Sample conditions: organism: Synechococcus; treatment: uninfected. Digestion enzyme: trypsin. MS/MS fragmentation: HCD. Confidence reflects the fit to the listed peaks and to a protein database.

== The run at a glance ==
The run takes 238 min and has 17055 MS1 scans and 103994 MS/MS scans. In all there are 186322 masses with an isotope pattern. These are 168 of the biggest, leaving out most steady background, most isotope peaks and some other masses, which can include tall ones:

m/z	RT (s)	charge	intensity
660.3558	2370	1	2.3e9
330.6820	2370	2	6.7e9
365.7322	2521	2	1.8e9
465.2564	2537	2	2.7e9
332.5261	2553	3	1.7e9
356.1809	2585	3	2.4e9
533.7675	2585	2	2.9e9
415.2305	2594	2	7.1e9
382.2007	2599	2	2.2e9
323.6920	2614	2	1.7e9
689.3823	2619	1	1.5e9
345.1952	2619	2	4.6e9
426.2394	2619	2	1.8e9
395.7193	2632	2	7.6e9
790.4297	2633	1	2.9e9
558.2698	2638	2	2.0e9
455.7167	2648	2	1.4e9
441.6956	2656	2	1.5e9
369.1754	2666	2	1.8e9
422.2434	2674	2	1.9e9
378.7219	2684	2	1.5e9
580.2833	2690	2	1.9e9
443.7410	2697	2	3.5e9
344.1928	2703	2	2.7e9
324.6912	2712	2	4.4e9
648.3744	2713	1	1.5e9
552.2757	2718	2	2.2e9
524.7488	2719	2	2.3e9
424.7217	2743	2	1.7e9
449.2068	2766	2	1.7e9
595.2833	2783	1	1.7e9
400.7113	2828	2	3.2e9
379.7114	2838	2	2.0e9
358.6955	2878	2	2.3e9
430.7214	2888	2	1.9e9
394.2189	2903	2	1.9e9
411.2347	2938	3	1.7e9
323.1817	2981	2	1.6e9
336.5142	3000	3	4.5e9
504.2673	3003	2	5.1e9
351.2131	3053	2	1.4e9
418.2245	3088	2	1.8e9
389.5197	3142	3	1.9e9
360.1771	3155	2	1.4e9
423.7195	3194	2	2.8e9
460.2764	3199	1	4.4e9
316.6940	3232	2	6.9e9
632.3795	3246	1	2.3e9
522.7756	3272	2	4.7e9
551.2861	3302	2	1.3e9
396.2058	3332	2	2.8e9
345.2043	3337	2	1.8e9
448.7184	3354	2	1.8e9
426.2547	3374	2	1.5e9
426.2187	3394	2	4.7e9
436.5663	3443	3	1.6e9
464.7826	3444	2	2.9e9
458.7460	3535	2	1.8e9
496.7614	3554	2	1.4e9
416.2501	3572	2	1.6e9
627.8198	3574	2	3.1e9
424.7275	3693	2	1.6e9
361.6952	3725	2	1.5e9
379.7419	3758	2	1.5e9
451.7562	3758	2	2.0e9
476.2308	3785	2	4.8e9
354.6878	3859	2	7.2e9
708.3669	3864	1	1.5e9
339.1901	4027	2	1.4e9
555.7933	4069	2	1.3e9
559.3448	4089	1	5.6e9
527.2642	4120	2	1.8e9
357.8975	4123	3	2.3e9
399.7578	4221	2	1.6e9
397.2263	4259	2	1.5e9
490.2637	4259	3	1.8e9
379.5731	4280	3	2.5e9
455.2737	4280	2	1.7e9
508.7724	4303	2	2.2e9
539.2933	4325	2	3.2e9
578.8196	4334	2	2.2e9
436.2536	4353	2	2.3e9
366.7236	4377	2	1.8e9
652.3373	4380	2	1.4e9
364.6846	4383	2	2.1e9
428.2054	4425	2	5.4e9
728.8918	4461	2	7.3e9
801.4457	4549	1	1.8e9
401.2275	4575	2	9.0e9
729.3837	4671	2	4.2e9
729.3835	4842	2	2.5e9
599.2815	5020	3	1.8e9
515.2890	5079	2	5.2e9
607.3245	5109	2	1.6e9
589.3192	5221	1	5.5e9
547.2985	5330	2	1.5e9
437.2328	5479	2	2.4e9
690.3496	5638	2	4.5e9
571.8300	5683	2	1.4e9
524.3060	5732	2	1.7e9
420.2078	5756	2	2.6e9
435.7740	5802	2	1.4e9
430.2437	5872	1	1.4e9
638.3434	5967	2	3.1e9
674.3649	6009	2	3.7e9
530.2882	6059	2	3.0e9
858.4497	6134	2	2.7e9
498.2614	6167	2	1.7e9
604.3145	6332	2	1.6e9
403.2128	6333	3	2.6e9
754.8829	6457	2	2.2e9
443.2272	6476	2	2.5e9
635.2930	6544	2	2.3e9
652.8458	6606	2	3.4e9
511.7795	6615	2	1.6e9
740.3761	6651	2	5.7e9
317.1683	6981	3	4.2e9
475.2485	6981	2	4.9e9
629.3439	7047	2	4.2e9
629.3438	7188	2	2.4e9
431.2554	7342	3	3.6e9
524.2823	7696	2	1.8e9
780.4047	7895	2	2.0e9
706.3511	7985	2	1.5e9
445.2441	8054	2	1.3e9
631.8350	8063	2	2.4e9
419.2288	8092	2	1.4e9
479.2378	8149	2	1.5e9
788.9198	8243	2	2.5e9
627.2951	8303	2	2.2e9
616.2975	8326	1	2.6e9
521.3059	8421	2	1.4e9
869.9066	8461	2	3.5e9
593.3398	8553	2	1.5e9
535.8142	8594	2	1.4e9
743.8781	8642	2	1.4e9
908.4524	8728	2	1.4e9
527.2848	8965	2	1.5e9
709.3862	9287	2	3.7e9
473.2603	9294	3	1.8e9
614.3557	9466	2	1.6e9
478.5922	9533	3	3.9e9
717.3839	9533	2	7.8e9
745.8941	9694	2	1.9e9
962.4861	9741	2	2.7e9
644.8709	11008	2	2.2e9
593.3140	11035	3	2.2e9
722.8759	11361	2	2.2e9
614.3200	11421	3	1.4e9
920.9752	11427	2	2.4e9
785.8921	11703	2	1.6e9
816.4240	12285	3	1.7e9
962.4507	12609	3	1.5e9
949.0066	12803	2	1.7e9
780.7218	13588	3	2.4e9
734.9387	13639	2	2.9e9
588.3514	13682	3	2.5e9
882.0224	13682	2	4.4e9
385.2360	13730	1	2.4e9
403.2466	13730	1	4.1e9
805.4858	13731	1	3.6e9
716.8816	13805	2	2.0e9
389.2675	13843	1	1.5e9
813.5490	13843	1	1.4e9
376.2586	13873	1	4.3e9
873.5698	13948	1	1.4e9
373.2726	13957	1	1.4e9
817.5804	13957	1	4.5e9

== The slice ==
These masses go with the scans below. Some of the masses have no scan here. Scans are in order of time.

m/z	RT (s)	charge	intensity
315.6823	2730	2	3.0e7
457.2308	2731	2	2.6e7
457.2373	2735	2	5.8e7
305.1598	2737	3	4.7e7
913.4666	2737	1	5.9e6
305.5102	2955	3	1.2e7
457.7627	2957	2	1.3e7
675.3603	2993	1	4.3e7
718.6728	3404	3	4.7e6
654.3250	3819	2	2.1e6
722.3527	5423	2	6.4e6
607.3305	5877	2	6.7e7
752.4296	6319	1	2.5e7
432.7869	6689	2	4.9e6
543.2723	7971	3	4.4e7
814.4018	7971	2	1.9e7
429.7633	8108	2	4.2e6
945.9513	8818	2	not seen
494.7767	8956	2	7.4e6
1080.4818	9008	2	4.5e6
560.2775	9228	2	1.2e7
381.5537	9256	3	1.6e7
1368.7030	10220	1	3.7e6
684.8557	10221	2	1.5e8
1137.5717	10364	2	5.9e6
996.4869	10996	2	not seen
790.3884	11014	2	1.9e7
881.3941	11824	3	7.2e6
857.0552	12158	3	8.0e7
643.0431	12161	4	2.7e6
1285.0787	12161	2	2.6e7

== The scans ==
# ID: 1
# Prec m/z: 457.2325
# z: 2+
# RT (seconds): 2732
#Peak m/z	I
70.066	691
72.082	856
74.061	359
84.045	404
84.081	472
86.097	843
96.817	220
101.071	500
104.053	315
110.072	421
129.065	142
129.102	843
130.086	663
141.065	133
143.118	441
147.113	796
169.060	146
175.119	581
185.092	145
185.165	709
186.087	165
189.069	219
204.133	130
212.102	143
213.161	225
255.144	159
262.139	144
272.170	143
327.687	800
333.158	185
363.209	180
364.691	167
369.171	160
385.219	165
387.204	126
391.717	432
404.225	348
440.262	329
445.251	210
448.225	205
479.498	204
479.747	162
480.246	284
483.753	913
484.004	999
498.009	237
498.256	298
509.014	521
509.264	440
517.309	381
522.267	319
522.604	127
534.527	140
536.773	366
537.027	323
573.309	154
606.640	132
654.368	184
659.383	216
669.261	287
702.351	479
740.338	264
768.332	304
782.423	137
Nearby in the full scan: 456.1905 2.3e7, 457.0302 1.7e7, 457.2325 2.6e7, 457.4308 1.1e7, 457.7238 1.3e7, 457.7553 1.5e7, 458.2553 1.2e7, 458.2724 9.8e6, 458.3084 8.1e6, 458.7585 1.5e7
Fragment annotation: 74.061: T immonium, 84.045: Q-NH3 immonium, 86.097: L/I immonium, 101.071: Q immonium, 104.053: M immonium, 110.072: H immonium, 175.119: y1, 189.069: b2, 327.687: y5++, 363.209: y6++, 391.717: y7++, 404.225: y3, 517.309: y4, 654.368: y5, 782.423: y7
Best match: MGAHLTQR (very likely, 90%)

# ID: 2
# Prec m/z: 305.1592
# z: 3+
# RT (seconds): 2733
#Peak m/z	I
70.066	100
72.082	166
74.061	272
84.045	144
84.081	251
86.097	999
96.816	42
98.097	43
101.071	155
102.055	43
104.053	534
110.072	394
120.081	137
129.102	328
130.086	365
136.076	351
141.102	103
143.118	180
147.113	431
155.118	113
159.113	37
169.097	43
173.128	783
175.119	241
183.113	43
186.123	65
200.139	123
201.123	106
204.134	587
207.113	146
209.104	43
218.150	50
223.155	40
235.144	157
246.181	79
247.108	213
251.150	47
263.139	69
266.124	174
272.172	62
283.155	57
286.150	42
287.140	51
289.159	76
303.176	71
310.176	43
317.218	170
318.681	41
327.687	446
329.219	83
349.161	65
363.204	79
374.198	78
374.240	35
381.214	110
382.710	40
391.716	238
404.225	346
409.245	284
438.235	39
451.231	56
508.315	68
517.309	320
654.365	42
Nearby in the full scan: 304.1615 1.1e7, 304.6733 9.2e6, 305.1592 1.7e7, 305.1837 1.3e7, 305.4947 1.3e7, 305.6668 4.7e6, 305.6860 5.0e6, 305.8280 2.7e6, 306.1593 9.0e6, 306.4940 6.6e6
Same neutral mass as scan 1, in a different charge state and at about the same time. Shared peaks include that scan's y1, y3, y4, y5, y5++, y6++ and y7++.
Fragment annotation: 74.061: T immonium, 84.045: Q-NH3 immonium, 86.097: L/I immonium, 101.071: Q immonium, 104.053: M immonium, 110.072: H immonium, 175.119: y1, 266.124: internal GAH, 286.150: y2-NH3, 303.176: y2, 318.681: y5-H2O++, 327.687: y5++, 363.204: y6++, 382.710: y7-H2O++, 391.716: y7++, 404.225: y3, 517.309: y4, 654.365: y5
Best match: MGAHLTQR (near certain, 99%)

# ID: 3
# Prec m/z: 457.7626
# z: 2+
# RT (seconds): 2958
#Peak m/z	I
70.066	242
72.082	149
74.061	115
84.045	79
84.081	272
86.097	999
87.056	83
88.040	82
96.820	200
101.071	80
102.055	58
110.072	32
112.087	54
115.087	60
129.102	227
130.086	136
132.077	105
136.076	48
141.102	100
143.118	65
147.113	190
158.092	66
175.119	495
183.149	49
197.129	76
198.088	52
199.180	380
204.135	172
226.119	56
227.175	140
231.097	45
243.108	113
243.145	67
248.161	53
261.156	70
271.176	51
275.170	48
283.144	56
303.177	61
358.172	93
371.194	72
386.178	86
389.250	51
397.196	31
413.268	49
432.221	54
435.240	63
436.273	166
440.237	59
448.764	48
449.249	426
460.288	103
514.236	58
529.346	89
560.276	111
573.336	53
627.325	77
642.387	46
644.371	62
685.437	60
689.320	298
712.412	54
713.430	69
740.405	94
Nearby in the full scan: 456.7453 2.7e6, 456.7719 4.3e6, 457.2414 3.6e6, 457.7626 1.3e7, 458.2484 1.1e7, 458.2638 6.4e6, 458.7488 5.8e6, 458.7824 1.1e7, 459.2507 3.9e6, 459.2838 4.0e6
Fragment annotation: 84.045: Q-NH3 immonium, 86.097: L/I immonium, 87.056: a1, 88.040: D immonium, 101.071: Q immonium, 112.087: R-NH3 immonium, 158.092: y1-NH3, 175.119: y1, 271.176: y2-NH3, 386.178: b3, 449.249: precursor-NH3++, 514.236: b4, 529.346: y4, 627.325: b5, 644.371: y5, 712.412: a6, 740.405: b6
Best match: NRDQLLR (near certain, 98%)

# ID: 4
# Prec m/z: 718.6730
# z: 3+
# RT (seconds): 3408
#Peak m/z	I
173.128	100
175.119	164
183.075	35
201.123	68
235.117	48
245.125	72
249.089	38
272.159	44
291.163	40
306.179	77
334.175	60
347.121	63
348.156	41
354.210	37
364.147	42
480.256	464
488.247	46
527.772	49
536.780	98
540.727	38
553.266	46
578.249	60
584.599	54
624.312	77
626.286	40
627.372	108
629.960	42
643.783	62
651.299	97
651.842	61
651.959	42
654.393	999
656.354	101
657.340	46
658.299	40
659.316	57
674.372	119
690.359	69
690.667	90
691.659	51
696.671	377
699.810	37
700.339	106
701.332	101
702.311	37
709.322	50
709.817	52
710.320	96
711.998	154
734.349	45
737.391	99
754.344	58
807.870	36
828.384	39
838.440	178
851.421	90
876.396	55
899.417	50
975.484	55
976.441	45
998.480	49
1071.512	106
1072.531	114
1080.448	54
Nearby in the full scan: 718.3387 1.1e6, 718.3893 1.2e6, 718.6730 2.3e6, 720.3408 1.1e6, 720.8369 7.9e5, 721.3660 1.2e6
Fragment annotation: 173.128: a2, 175.119: y1, 201.123: b2, 245.125: y2-NH3, 272.159: b3, 488.247: y8++, 527.772: y9-H2O++, 536.780: y9++, 540.727: b10++, 553.266: y4, 624.312: y5, 651.299: y17+++, 696.671: precursor-CH4SO+++, 711.998: precursor-H2O+++, 734.349: y13++, 737.391: y6, 807.870: y14++, 838.440: y7, 876.396: y15++, 975.484: y8, 976.441: y17++, 1080.448: b10
Best match: SLAEHM[Oxidation]GHSNPHTLAYQSR selected as M+2 (near certain, 98%)

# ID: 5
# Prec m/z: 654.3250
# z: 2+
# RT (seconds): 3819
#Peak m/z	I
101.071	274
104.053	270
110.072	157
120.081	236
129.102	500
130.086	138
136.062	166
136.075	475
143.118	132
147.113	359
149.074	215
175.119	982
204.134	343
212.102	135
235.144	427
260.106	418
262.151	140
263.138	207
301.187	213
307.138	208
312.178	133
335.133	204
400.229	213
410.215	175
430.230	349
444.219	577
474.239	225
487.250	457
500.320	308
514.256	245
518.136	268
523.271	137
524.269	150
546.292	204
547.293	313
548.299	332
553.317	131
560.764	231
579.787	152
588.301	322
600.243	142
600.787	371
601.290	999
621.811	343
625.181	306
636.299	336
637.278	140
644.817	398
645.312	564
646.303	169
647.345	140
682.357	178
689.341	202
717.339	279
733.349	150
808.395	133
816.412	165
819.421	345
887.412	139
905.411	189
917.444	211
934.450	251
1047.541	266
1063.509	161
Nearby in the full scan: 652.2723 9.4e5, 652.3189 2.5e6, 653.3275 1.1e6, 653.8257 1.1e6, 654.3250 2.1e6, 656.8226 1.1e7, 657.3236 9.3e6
Fragment annotation: 101.071: Q immonium, 129.102: y1-H2O, 130.086: y1-NH3, 136.075: Y immonium, 147.113: y1, 204.134: y2, 235.144: a2, 263.138: b2, 474.239: b4-H2O, 487.250: y4, 514.256: y9-H2O++, 523.271: y9++, 588.301: y5, 645.312: precursor-H2O++, 717.339: y6, 816.412: y7, 917.444: y8
Best match: YVQTVETPE[Carbamidomethyl]GK (likely, 70%)

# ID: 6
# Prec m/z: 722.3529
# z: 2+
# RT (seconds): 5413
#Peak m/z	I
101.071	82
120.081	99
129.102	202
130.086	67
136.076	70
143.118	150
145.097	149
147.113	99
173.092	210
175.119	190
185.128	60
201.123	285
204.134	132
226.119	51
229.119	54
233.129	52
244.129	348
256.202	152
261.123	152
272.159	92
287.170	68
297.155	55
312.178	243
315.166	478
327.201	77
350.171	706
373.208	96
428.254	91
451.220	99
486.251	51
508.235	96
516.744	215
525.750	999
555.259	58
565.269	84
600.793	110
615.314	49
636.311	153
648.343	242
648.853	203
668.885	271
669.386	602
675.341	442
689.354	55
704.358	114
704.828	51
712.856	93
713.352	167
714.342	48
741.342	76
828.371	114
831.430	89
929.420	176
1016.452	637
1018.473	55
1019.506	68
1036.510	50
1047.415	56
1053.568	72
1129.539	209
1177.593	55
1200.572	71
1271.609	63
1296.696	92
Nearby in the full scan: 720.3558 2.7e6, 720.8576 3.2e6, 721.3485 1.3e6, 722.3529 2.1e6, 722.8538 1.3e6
Fragment annotation: 101.071: Q immonium, 145.097: a2, 173.092: b2, 175.119: y1, 226.119: b3-H2O, 244.129: b3, 272.159: internal AIS, 287.170: a4, 297.155: b4-H2O, 312.178: y2, 315.166: b4, 327.201: internal AAAI, 373.208: internal AIST, 428.254: b5, 555.259: y4, 565.269: y9++, 600.793: y10++, 636.311: y11++, 713.352: precursor-H2O++, 741.342: y5, 828.371: y6, 929.420: y7, 1016.452: y8, 1129.539: y9, 1200.572: y10, 1271.609: y11
Best match: TAAAISTSWQDHR (near certain, 99%)

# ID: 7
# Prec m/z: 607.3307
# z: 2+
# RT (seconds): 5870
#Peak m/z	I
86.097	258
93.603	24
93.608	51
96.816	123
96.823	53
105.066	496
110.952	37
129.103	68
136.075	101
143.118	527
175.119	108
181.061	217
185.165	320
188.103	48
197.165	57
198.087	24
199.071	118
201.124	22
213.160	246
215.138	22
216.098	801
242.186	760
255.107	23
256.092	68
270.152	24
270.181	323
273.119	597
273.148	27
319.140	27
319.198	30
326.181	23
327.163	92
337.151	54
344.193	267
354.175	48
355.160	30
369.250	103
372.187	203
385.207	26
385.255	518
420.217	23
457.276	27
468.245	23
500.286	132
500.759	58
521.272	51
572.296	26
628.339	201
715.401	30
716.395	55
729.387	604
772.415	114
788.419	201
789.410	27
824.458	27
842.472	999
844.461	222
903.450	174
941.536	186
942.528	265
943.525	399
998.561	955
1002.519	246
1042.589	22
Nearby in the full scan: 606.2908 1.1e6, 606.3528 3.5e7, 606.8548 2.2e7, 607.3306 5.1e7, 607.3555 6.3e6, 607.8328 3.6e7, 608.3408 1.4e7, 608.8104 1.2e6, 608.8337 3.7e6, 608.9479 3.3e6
Fragment annotation: 86.097: L/I immonium, 175.119: y1, 185.165: internal VL-CO, 188.103: a2, 198.087: b2-H2O, 199.071: b2-NH3, 213.160: internal VL, 215.138: internal LT, 216.098: b2, 255.107: b3-H2O, 256.092: b3-NH3, 270.181: internal GVL, 273.119: b3, 344.193: a4, 354.175: b4-H2O, 355.160: b4-NH3, 372.187: b4, 385.255: y3, 468.245: b5-NH3, 500.286: y4, 628.339: y5, 729.387: y6, 824.458: y7-H2O, 842.472: y7, 941.536: y8, 998.561: y9
Best match: SQGVLTQDPIR (near certain, 99%)

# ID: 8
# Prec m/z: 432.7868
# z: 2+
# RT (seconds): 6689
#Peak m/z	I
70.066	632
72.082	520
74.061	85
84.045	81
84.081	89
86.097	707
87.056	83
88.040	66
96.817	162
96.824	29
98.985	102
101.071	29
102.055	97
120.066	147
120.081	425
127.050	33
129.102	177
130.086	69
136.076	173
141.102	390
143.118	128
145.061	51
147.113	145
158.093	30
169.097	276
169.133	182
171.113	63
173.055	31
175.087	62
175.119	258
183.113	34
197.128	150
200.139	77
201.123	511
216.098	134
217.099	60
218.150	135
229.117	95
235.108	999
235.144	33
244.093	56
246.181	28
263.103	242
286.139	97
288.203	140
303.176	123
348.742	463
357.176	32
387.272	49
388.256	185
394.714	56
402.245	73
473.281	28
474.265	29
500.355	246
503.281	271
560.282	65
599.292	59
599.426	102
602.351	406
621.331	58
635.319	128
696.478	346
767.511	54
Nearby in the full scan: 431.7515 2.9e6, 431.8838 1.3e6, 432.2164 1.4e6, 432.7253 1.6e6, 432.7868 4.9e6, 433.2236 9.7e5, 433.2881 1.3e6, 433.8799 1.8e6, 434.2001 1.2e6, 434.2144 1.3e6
Fragment annotation: 70.066: P immonium, 72.082: V immonium, 86.097: L/I immonium, 141.102: a2, 158.093: y1-NH3, 169.097: b2, 175.119: y1, 348.742: y6++, 387.272: y3, 500.355: y4, 599.426: y5, 696.478: y6, 767.511: y7
Best match: PAPVLLVR (near certain, 99%)

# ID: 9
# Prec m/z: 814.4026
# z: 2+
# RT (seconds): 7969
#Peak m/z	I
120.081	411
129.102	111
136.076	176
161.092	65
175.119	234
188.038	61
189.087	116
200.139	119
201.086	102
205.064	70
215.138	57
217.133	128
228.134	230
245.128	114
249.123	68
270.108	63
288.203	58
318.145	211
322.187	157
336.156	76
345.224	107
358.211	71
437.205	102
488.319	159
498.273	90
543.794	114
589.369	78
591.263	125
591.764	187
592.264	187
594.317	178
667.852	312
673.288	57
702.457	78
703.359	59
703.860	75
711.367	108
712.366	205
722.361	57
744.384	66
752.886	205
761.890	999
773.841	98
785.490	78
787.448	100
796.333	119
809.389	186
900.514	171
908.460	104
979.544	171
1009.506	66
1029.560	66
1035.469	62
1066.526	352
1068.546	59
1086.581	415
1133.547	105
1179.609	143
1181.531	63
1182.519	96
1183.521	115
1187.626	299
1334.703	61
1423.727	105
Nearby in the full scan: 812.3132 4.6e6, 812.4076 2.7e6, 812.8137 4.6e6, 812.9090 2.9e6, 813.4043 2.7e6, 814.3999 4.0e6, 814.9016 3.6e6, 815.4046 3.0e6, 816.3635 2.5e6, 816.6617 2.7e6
Fragment annotation: 120.081: F immonium, 136.076: Y immonium, 175.119: y1, 205.064: b2, 358.211: internal PFL, 498.273: b5-CH4SO, 703.359: y13-H2O++, 703.860: y13-NH3++, 712.366: y13++, 722.361: y6, 809.389: y7, 908.460: y8, 1009.506: y9, 1066.526: y10, 1179.609: y11, 1423.727: y13
Best match: GM[Oxidation]PFLGTVSYNAQAR (very likely, 90%)

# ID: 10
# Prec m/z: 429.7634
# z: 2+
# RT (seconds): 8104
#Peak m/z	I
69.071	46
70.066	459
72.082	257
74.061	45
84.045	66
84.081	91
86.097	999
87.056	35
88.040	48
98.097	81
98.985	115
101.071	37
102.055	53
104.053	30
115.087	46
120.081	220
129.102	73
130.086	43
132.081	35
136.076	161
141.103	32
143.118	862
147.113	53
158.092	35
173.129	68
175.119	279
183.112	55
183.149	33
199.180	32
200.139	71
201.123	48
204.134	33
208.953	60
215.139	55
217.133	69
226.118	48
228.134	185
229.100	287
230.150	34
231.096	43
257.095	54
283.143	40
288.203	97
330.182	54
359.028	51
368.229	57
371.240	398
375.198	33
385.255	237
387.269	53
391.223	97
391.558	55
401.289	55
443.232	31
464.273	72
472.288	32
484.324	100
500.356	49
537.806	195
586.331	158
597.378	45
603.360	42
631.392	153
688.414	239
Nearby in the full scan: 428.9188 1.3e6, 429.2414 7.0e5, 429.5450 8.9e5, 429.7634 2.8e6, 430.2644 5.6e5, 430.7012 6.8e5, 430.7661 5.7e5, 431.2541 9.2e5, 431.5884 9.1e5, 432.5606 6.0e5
Fragment annotation: 70.066: P immonium, 72.082: V immonium, 86.097: L/I immonium, 120.081: F immonium, 143.118: a1, 158.092: y1-NH3, 175.119: y1, 200.139: a2, 228.134: b2, 288.203: y2, 368.229: y3-NH3, 375.198: b3, 385.255: y3, 484.324: y4, 631.392: y5, 688.414: y6
Best match: [Carbamidomethyl]-LGFVPLR (very likely, 85%)

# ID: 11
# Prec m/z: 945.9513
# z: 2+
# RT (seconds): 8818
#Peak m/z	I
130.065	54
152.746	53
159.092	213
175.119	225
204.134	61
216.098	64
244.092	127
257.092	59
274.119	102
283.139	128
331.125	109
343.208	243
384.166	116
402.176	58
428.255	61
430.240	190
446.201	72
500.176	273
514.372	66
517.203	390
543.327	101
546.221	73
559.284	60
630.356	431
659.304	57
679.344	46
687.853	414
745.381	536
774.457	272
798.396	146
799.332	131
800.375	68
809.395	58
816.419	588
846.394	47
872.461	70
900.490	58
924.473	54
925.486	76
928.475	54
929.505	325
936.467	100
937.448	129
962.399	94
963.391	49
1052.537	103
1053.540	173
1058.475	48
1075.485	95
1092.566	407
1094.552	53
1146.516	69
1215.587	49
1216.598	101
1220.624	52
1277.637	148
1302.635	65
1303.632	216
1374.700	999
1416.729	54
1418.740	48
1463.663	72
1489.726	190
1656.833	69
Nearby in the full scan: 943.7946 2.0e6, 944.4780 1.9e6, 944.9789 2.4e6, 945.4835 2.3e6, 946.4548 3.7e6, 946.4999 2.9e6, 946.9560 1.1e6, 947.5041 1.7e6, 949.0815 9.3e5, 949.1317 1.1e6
Fragment annotation: 159.092: W immonium, 175.119: y1, 216.098: internal SQ, 244.092: internal QD, 274.119: b2, 283.139: internal PGQ, 331.125: internal SQD, 343.208: y3, 384.166: b3-H2O, 402.176: b3, 430.240: y4, 446.201: internal PGQY, 500.176: b4-NH3, 517.203: b4, 543.327: y5, 559.284: internal PGQYI, 630.356: y6, 679.344: y13-NH3++, 687.853: y13++, 745.381: y7, 799.332: b7, 809.395: y15++, 816.419: y8, 929.505: y9, 962.399: b8, 1075.485: b9, 1092.566: y10, 1146.516: b10, 1220.624: y11, 1277.637: y12, 1374.700: y13, 1489.726: y14
Best match: WSQDPGQYIAN[Deamidated]SLSPAR (near certain, 99%)

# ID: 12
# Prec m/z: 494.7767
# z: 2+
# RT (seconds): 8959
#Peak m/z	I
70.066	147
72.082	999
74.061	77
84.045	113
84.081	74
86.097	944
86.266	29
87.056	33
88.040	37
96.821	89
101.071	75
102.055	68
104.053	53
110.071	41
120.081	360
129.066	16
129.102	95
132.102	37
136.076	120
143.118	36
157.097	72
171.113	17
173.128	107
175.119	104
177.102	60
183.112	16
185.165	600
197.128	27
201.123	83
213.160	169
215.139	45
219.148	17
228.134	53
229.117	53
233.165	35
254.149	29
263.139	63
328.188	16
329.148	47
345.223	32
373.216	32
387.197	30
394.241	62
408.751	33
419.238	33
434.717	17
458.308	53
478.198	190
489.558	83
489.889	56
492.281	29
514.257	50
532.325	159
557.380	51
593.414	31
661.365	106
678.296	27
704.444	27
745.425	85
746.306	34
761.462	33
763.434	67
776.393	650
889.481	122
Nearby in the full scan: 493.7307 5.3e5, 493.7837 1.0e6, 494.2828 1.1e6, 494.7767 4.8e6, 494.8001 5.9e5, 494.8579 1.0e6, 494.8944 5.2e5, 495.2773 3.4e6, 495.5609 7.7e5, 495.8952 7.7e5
Fragment annotation: no ion series assigned
Best match: none found

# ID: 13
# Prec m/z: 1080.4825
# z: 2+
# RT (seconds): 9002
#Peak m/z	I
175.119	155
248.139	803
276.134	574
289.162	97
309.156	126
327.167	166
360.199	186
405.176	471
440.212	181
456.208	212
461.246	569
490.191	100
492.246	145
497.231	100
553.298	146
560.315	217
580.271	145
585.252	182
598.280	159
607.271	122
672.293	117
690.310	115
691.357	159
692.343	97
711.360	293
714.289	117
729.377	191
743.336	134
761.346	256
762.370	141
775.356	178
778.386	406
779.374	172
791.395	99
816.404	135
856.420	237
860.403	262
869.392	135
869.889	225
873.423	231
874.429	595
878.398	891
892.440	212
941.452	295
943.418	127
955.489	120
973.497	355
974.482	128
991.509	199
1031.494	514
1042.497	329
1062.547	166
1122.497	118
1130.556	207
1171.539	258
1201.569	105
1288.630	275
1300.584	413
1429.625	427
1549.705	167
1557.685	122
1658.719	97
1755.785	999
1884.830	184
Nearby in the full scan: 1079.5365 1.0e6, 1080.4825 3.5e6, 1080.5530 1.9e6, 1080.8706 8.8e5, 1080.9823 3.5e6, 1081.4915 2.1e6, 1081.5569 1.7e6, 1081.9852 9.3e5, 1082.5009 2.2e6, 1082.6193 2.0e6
Fragment annotation: 175.119: y1, 248.139: a2, 276.134: b2, 289.162: y2, 309.156: internal PTQ-H2O, 327.167: internal PTQ, 360.199: y3, 405.176: b3, 456.208: internal EPTQ, 461.246: y4, 560.315: y5, 585.252: internal PTQEE, 691.357: y6, 714.289: internal PTQEEE, 778.386: y7, 869.392: y15-H2O++, 869.889: y15-NH3++, 878.398: y15++, 941.452: y8, 1042.497: y9, 1171.539: y10, 1300.584: y11, 1429.625: y12, 1557.685: y13, 1658.719: y14, 1755.785: y15, 1884.830: y16
Best match: [Carbamidomethyl]-AFEPTQEEETYSMVTANR (likely, 70%)

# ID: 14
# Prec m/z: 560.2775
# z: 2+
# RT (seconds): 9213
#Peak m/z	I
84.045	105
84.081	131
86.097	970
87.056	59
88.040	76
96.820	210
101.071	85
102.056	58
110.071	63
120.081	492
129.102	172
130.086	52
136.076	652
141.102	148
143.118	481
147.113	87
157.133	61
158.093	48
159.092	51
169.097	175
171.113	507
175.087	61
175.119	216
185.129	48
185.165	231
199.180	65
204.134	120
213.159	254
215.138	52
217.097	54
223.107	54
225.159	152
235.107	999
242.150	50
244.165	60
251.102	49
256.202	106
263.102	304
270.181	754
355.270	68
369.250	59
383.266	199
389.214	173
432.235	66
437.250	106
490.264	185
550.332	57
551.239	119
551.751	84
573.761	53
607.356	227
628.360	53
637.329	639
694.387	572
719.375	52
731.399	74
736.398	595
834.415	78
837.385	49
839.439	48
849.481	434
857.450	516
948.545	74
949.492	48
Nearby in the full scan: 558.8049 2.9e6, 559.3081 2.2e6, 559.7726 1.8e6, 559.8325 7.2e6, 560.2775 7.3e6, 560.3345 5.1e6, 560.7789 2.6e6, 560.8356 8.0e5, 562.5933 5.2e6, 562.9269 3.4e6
Fragment annotation: 86.097: L/I immonium, 88.040: a1, 120.081: F immonium, 136.076: Y immonium, 143.118: internal GL-CO, 158.093: y1-NH3, 171.113: internal GL, 175.119: y1, 185.165: internal LV-CO, 213.159: internal LV, 223.107: internal YS-CO, 235.107: a2, 251.102: internal YS, 263.102: b2, 270.181: internal GLV, 437.250: y3, 550.332: y4, 607.356: y5, 694.387: y6, 839.439: y7-H2O, 857.450: y7
Best match: DFYSGLVYR (near certain, 99%)

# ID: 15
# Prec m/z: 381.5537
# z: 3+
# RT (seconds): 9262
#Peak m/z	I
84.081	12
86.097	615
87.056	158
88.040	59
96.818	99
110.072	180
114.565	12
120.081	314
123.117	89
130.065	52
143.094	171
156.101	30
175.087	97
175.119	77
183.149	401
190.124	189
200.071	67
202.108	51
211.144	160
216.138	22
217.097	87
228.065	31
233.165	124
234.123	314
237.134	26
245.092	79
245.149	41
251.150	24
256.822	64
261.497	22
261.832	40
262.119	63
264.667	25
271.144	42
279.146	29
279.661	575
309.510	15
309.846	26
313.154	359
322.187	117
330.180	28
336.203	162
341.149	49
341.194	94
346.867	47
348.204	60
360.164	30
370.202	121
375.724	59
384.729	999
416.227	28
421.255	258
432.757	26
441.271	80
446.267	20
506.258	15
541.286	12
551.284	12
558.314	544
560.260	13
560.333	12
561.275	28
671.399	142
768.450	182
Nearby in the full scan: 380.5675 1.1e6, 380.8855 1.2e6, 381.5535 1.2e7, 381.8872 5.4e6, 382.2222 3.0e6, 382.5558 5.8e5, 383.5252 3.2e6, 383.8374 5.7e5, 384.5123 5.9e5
Fragment annotation: 86.097: L/I immonium, 87.056: a1, 110.072: H immonium, 120.081: F immonium, 175.119: y1, 183.149: internal IP-CO, 211.144: internal IP, 234.123: a2, 237.134: internal HV, 245.092: b2-NH3, 251.150: internal IH, 256.822: y6+++, 262.119: b2, 279.661: y4++, 322.187: y2, 336.203: y5++, 348.204: internal PIH, 384.729: y6++, 421.255: y3, 432.757: y7-NH3++, 441.271: y7++, 541.286: y4-NH3, 558.314: y4, 671.399: y5, 768.450: y6
Best match: NFIPIHVFR (near certain, 99%)

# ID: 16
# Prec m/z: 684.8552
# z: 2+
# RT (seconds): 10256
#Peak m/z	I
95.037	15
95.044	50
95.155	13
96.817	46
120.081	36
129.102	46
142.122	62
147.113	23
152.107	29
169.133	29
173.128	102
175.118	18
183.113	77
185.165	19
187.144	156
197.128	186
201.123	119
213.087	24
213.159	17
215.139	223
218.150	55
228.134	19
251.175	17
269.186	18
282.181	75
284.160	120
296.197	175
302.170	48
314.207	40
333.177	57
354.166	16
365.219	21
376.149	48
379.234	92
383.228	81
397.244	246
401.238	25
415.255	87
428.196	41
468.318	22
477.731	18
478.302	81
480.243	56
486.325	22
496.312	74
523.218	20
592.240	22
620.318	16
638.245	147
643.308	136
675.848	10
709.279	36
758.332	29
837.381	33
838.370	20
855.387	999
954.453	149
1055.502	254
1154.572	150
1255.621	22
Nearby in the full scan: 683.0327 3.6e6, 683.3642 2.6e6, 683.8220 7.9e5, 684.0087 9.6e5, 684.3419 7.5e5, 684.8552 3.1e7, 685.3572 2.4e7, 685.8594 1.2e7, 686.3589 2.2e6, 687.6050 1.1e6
Fragment annotation: 120.081: F immonium, 129.102: y1-H2O, 147.113: y1, 187.144: a2, 197.128: b2-H2O, 201.123: y2-NH3, 213.087: internal PD, 215.139: b2, 218.150: y2, 284.160: internal TVT-H2O, 296.197: b3-H2O, 302.170: internal TVT, 314.207: b3, 333.177: y3, 376.149: internal PDY, 397.244: b4-H2O, 401.238: internal TVTV, 415.255: b4, 428.196: y7++, 477.731: y8++, 480.243: y4, 496.312: b5-H2O, 523.218: internal PDYF, 638.245: internal PDYFD, 643.308: y5, 675.848: precursor-H2O++, 709.279: internal PDYFDA, 758.332: y6, 837.381: y7-H2O, 855.387: y7, 954.453: y8, 1055.502: y9, 1154.572: y10, 1255.621: y11
Best match: LTVTVPDYFDAK (near certain, 99%)

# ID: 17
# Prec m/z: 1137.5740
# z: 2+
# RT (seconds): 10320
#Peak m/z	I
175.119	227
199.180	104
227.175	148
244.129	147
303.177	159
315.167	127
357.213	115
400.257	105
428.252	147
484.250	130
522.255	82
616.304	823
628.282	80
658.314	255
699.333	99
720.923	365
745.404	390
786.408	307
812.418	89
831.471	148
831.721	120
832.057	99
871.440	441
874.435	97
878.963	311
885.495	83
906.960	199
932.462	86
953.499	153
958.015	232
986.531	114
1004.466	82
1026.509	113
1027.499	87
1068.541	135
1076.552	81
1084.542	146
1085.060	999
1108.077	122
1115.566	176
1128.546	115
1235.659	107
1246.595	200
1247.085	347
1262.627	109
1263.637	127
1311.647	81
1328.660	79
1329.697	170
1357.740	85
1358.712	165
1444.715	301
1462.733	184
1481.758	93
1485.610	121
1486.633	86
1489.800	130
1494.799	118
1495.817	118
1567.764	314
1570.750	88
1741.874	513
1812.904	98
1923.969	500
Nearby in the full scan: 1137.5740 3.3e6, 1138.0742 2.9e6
Fragment annotation: 175.119: y1, 199.180: a2, 227.175: b2, 303.177: y2, 616.304: y5, 786.408: y7, 986.531: y9, 1027.499: b10-H2O, 1115.566: y10, 1329.697: y12
Best match: LLLSTDDGETIETVGIPTDQR selected as M+1 (very likely, 90%)

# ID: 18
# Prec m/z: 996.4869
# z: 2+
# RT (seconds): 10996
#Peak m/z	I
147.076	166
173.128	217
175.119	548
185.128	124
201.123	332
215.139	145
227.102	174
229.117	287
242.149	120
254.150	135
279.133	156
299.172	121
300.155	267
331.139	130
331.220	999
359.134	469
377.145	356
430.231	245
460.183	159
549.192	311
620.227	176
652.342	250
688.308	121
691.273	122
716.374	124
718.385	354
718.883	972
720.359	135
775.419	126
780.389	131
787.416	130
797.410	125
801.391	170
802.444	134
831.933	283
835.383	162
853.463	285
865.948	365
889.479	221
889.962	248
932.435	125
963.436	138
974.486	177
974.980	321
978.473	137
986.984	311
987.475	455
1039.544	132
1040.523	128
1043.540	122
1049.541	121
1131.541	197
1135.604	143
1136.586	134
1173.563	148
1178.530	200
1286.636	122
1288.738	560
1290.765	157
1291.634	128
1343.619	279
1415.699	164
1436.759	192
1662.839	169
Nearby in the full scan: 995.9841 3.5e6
Fragment annotation: 175.119: y1, 299.172: internal QAV, 300.155: internal AVE, 331.220: y2, 460.183: b4, 652.342: y11++, 688.308: b6, 801.391: b7, 802.444: y7, 865.948: y15++, 932.435: b8, 986.984: precursor-H2O++, 987.475: precursor-NH3++, 1173.563: y10-NH3, 1286.636: y11-NH3, 1415.699: y12-NH3
Best match: MEQAVELMQETLAADRR selected as M+1 (near certain, 99%)

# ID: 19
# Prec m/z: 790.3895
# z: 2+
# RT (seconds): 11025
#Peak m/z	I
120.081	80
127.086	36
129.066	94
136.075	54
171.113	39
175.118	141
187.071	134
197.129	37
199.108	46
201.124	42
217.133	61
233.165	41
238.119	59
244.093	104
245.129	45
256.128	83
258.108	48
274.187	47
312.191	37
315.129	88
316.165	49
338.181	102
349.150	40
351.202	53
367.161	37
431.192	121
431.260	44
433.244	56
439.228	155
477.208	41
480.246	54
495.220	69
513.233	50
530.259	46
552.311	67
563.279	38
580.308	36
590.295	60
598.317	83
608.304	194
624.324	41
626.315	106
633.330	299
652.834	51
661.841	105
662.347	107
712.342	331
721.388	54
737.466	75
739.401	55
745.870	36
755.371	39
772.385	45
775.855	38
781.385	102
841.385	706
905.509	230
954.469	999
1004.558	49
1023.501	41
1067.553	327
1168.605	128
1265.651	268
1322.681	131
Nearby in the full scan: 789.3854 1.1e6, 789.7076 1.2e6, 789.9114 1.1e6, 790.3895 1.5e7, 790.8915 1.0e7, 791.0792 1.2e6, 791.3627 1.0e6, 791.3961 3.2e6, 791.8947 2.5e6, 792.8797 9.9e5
Fragment annotation: 129.066: b2, 136.075: Y immonium, 171.113: internal PT-CO, 175.118: y1, 187.071: internal GE, 199.108: internal PT, 238.119: internal GPT-H2O, 244.093: internal GEG, 256.128: internal GPT, 258.108: b3, 312.191: internal PTL, 315.129: b4, 338.181: y2, 439.228: y3, 495.220: b6-H2O, 513.233: b6, 552.311: y4, 598.317: a7, 608.304: b7-H2O, 624.324: y10-H2O++, 626.315: b7, 633.330: y10++, 652.834: y11-H2O++, 661.841: y11++, 662.347: y11++ 13C, 712.342: y5, 721.388: b8-H2O, 739.401: b8, 745.870: y13-H2O++, 781.385: precursor-H2O++, 841.385: y6, 954.469: y7, 1067.553: y8, 1168.605: y9, 1265.651: y10, 1322.681: y11
Best match: AGEGPTLLEC[Carbamidomethyl]LTYR (near certain, 99%)

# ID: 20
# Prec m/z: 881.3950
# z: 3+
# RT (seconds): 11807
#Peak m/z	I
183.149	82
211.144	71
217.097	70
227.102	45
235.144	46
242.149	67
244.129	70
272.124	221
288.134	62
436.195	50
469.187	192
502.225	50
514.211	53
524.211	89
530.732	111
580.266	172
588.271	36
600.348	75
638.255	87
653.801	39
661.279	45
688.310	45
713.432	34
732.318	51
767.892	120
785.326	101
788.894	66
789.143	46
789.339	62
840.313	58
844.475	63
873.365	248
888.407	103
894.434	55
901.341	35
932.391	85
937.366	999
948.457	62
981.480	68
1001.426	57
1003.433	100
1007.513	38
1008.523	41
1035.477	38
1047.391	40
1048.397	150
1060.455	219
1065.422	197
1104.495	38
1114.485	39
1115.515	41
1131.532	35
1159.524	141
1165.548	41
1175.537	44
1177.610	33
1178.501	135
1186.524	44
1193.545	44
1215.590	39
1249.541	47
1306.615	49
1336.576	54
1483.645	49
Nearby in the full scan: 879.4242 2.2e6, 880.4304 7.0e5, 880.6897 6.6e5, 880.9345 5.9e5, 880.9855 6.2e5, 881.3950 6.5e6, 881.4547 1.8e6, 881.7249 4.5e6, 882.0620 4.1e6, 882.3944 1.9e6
Fragment annotation: 227.102: internal PE, 242.149: internal IQ, 244.129: a2, 272.124: b2, 436.195: y4, 469.187: y9++, 514.211: internal PETGE, 524.211: y10-H2O++, 638.255: y6, 661.279: internal PETGEF, 785.326: b7, 840.313: y8, 873.365: y9-CH4SO, 932.391: b8, 937.366: y9, 1001.426: y10-CH4SO, 1003.433: b9, 1048.397: y10-NH3, 1060.455: b10, 1065.422: y10, 1131.532: a11, 1159.524: b11, 1178.501: y11, 1249.541: y12, 1336.576: y13, 1483.645: y14
Best match: [Carbamidomethyl]-VDPETGEFAGVFSAIQPSDSDM[Oxidation]GGR (likely, 65%) or VD[Carbamidomethyl]PETGEFAGVFSAIQPSDSDM[Oxidation]GGR (long shot, 5%)
Too few site-determining ions to place the modification firmly.

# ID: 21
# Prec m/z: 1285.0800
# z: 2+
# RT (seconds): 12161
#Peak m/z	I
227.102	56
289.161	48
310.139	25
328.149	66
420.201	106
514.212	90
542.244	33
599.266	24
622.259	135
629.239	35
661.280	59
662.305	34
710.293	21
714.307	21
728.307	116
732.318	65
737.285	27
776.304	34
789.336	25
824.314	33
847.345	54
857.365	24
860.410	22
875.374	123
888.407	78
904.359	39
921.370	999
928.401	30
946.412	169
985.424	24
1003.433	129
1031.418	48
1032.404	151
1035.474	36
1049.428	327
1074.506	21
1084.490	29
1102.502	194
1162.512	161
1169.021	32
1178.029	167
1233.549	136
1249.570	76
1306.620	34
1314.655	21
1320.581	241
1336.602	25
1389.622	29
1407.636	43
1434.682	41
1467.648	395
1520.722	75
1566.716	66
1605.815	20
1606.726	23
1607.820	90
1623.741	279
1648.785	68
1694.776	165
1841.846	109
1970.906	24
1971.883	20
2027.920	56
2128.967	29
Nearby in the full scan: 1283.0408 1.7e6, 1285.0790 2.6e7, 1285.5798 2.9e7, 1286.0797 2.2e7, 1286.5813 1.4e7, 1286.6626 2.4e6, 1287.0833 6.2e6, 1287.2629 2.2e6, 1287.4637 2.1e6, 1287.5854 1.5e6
Fragment annotation: 227.102: internal PE, 289.161: y3, 310.139: internal PET-H2O, 328.149: internal PET, 420.201: y4, 514.212: internal PETGE, 542.244: b5, 599.266: b6, 622.259: y6, 661.280: internal PETGEF, 710.293: b7-H2O, 728.307: b7, 737.285: y7, 824.314: y8, 857.365: b8-H2O, 875.374: b8, 921.370: y9, 928.401: b9-H2O, 946.412: b9, 985.424: b10-H2O, 1003.433: b10, 1031.418: y10-H2O, 1032.404: y10-NH3, 1049.428: y10, 1074.506: a11, 1084.490: b11-H2O, 1102.502: b11, 1162.512: y11, 1169.021: y23-H2O++, 1178.029: y23++, 1233.549: y12, 1249.570: b12, 1320.581: y13, 1336.602: b13, 1389.622: b14-H2O, 1407.636: b14, 1467.648: y14, 1520.722: b15, 1566.716: y15, 1606.726: y16-NH3, 1623.741: y16, 1648.785: b16, 1694.776: y17, 1841.846: y18, 2027.920: y20, 2128.967: y21
Best match: VDPETGEFAGVFSAIQPSDSDMGGR (near certain, 99%)

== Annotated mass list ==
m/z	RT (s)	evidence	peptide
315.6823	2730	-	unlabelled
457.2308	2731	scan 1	MGAHLTQR
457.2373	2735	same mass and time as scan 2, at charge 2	MGAHLTQR
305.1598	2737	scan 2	MGAHLTQR
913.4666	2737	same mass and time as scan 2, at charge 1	MGAHLTQR
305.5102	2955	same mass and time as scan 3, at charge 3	NRDQLLR
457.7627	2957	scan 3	NRDQLLR
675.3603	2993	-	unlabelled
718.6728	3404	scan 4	SLAEHM[Oxidation]GHSNPHTLAYQSR selected as M+2
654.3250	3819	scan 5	YVQTVETPE[Carbamidomethyl]GK (uncertain)
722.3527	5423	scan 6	TAAAISTSWQDHR
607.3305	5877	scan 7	SQGVLTQDPIR
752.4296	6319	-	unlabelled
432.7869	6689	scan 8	PAPVLLVR
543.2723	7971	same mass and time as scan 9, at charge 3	GM[Oxidation]PFLGTVSYNAQAR
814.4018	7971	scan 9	GM[Oxidation]PFLGTVSYNAQAR
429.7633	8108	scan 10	[Carbamidomethyl]-LGFVPLR
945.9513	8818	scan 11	WSQDPGQYIAN[Deamidated]SLSPAR
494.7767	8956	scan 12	unlabelled
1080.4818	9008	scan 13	[Carbamidomethyl]-AFEPTQEEETYSMVTANR (uncertain)
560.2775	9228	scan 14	DFYSGLVYR
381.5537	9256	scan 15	NFIPIHVFR
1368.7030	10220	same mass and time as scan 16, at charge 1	LTVTVPDYFDAK
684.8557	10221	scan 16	LTVTVPDYFDAK
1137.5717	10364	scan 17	LLLSTDDGETIETVGIPTDQR selected as M+1
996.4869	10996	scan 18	MEQAVELMQETLAADRR selected as M+1
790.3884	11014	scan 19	AGEGPTLLEC[Carbamidomethyl]LTYR
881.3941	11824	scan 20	[Carbamidomethyl]-VDPETGEFAGVFSAIQPSDSDM[Oxidation]GGR (uncertain)
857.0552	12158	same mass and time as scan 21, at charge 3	VDPETGEFAGVFSAIQPSDSDMGGR
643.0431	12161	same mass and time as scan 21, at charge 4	VDPETGEFAGVFSAIQPSDSDMGGR
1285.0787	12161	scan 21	VDPETGEFAGVFSAIQPSDSDMGGR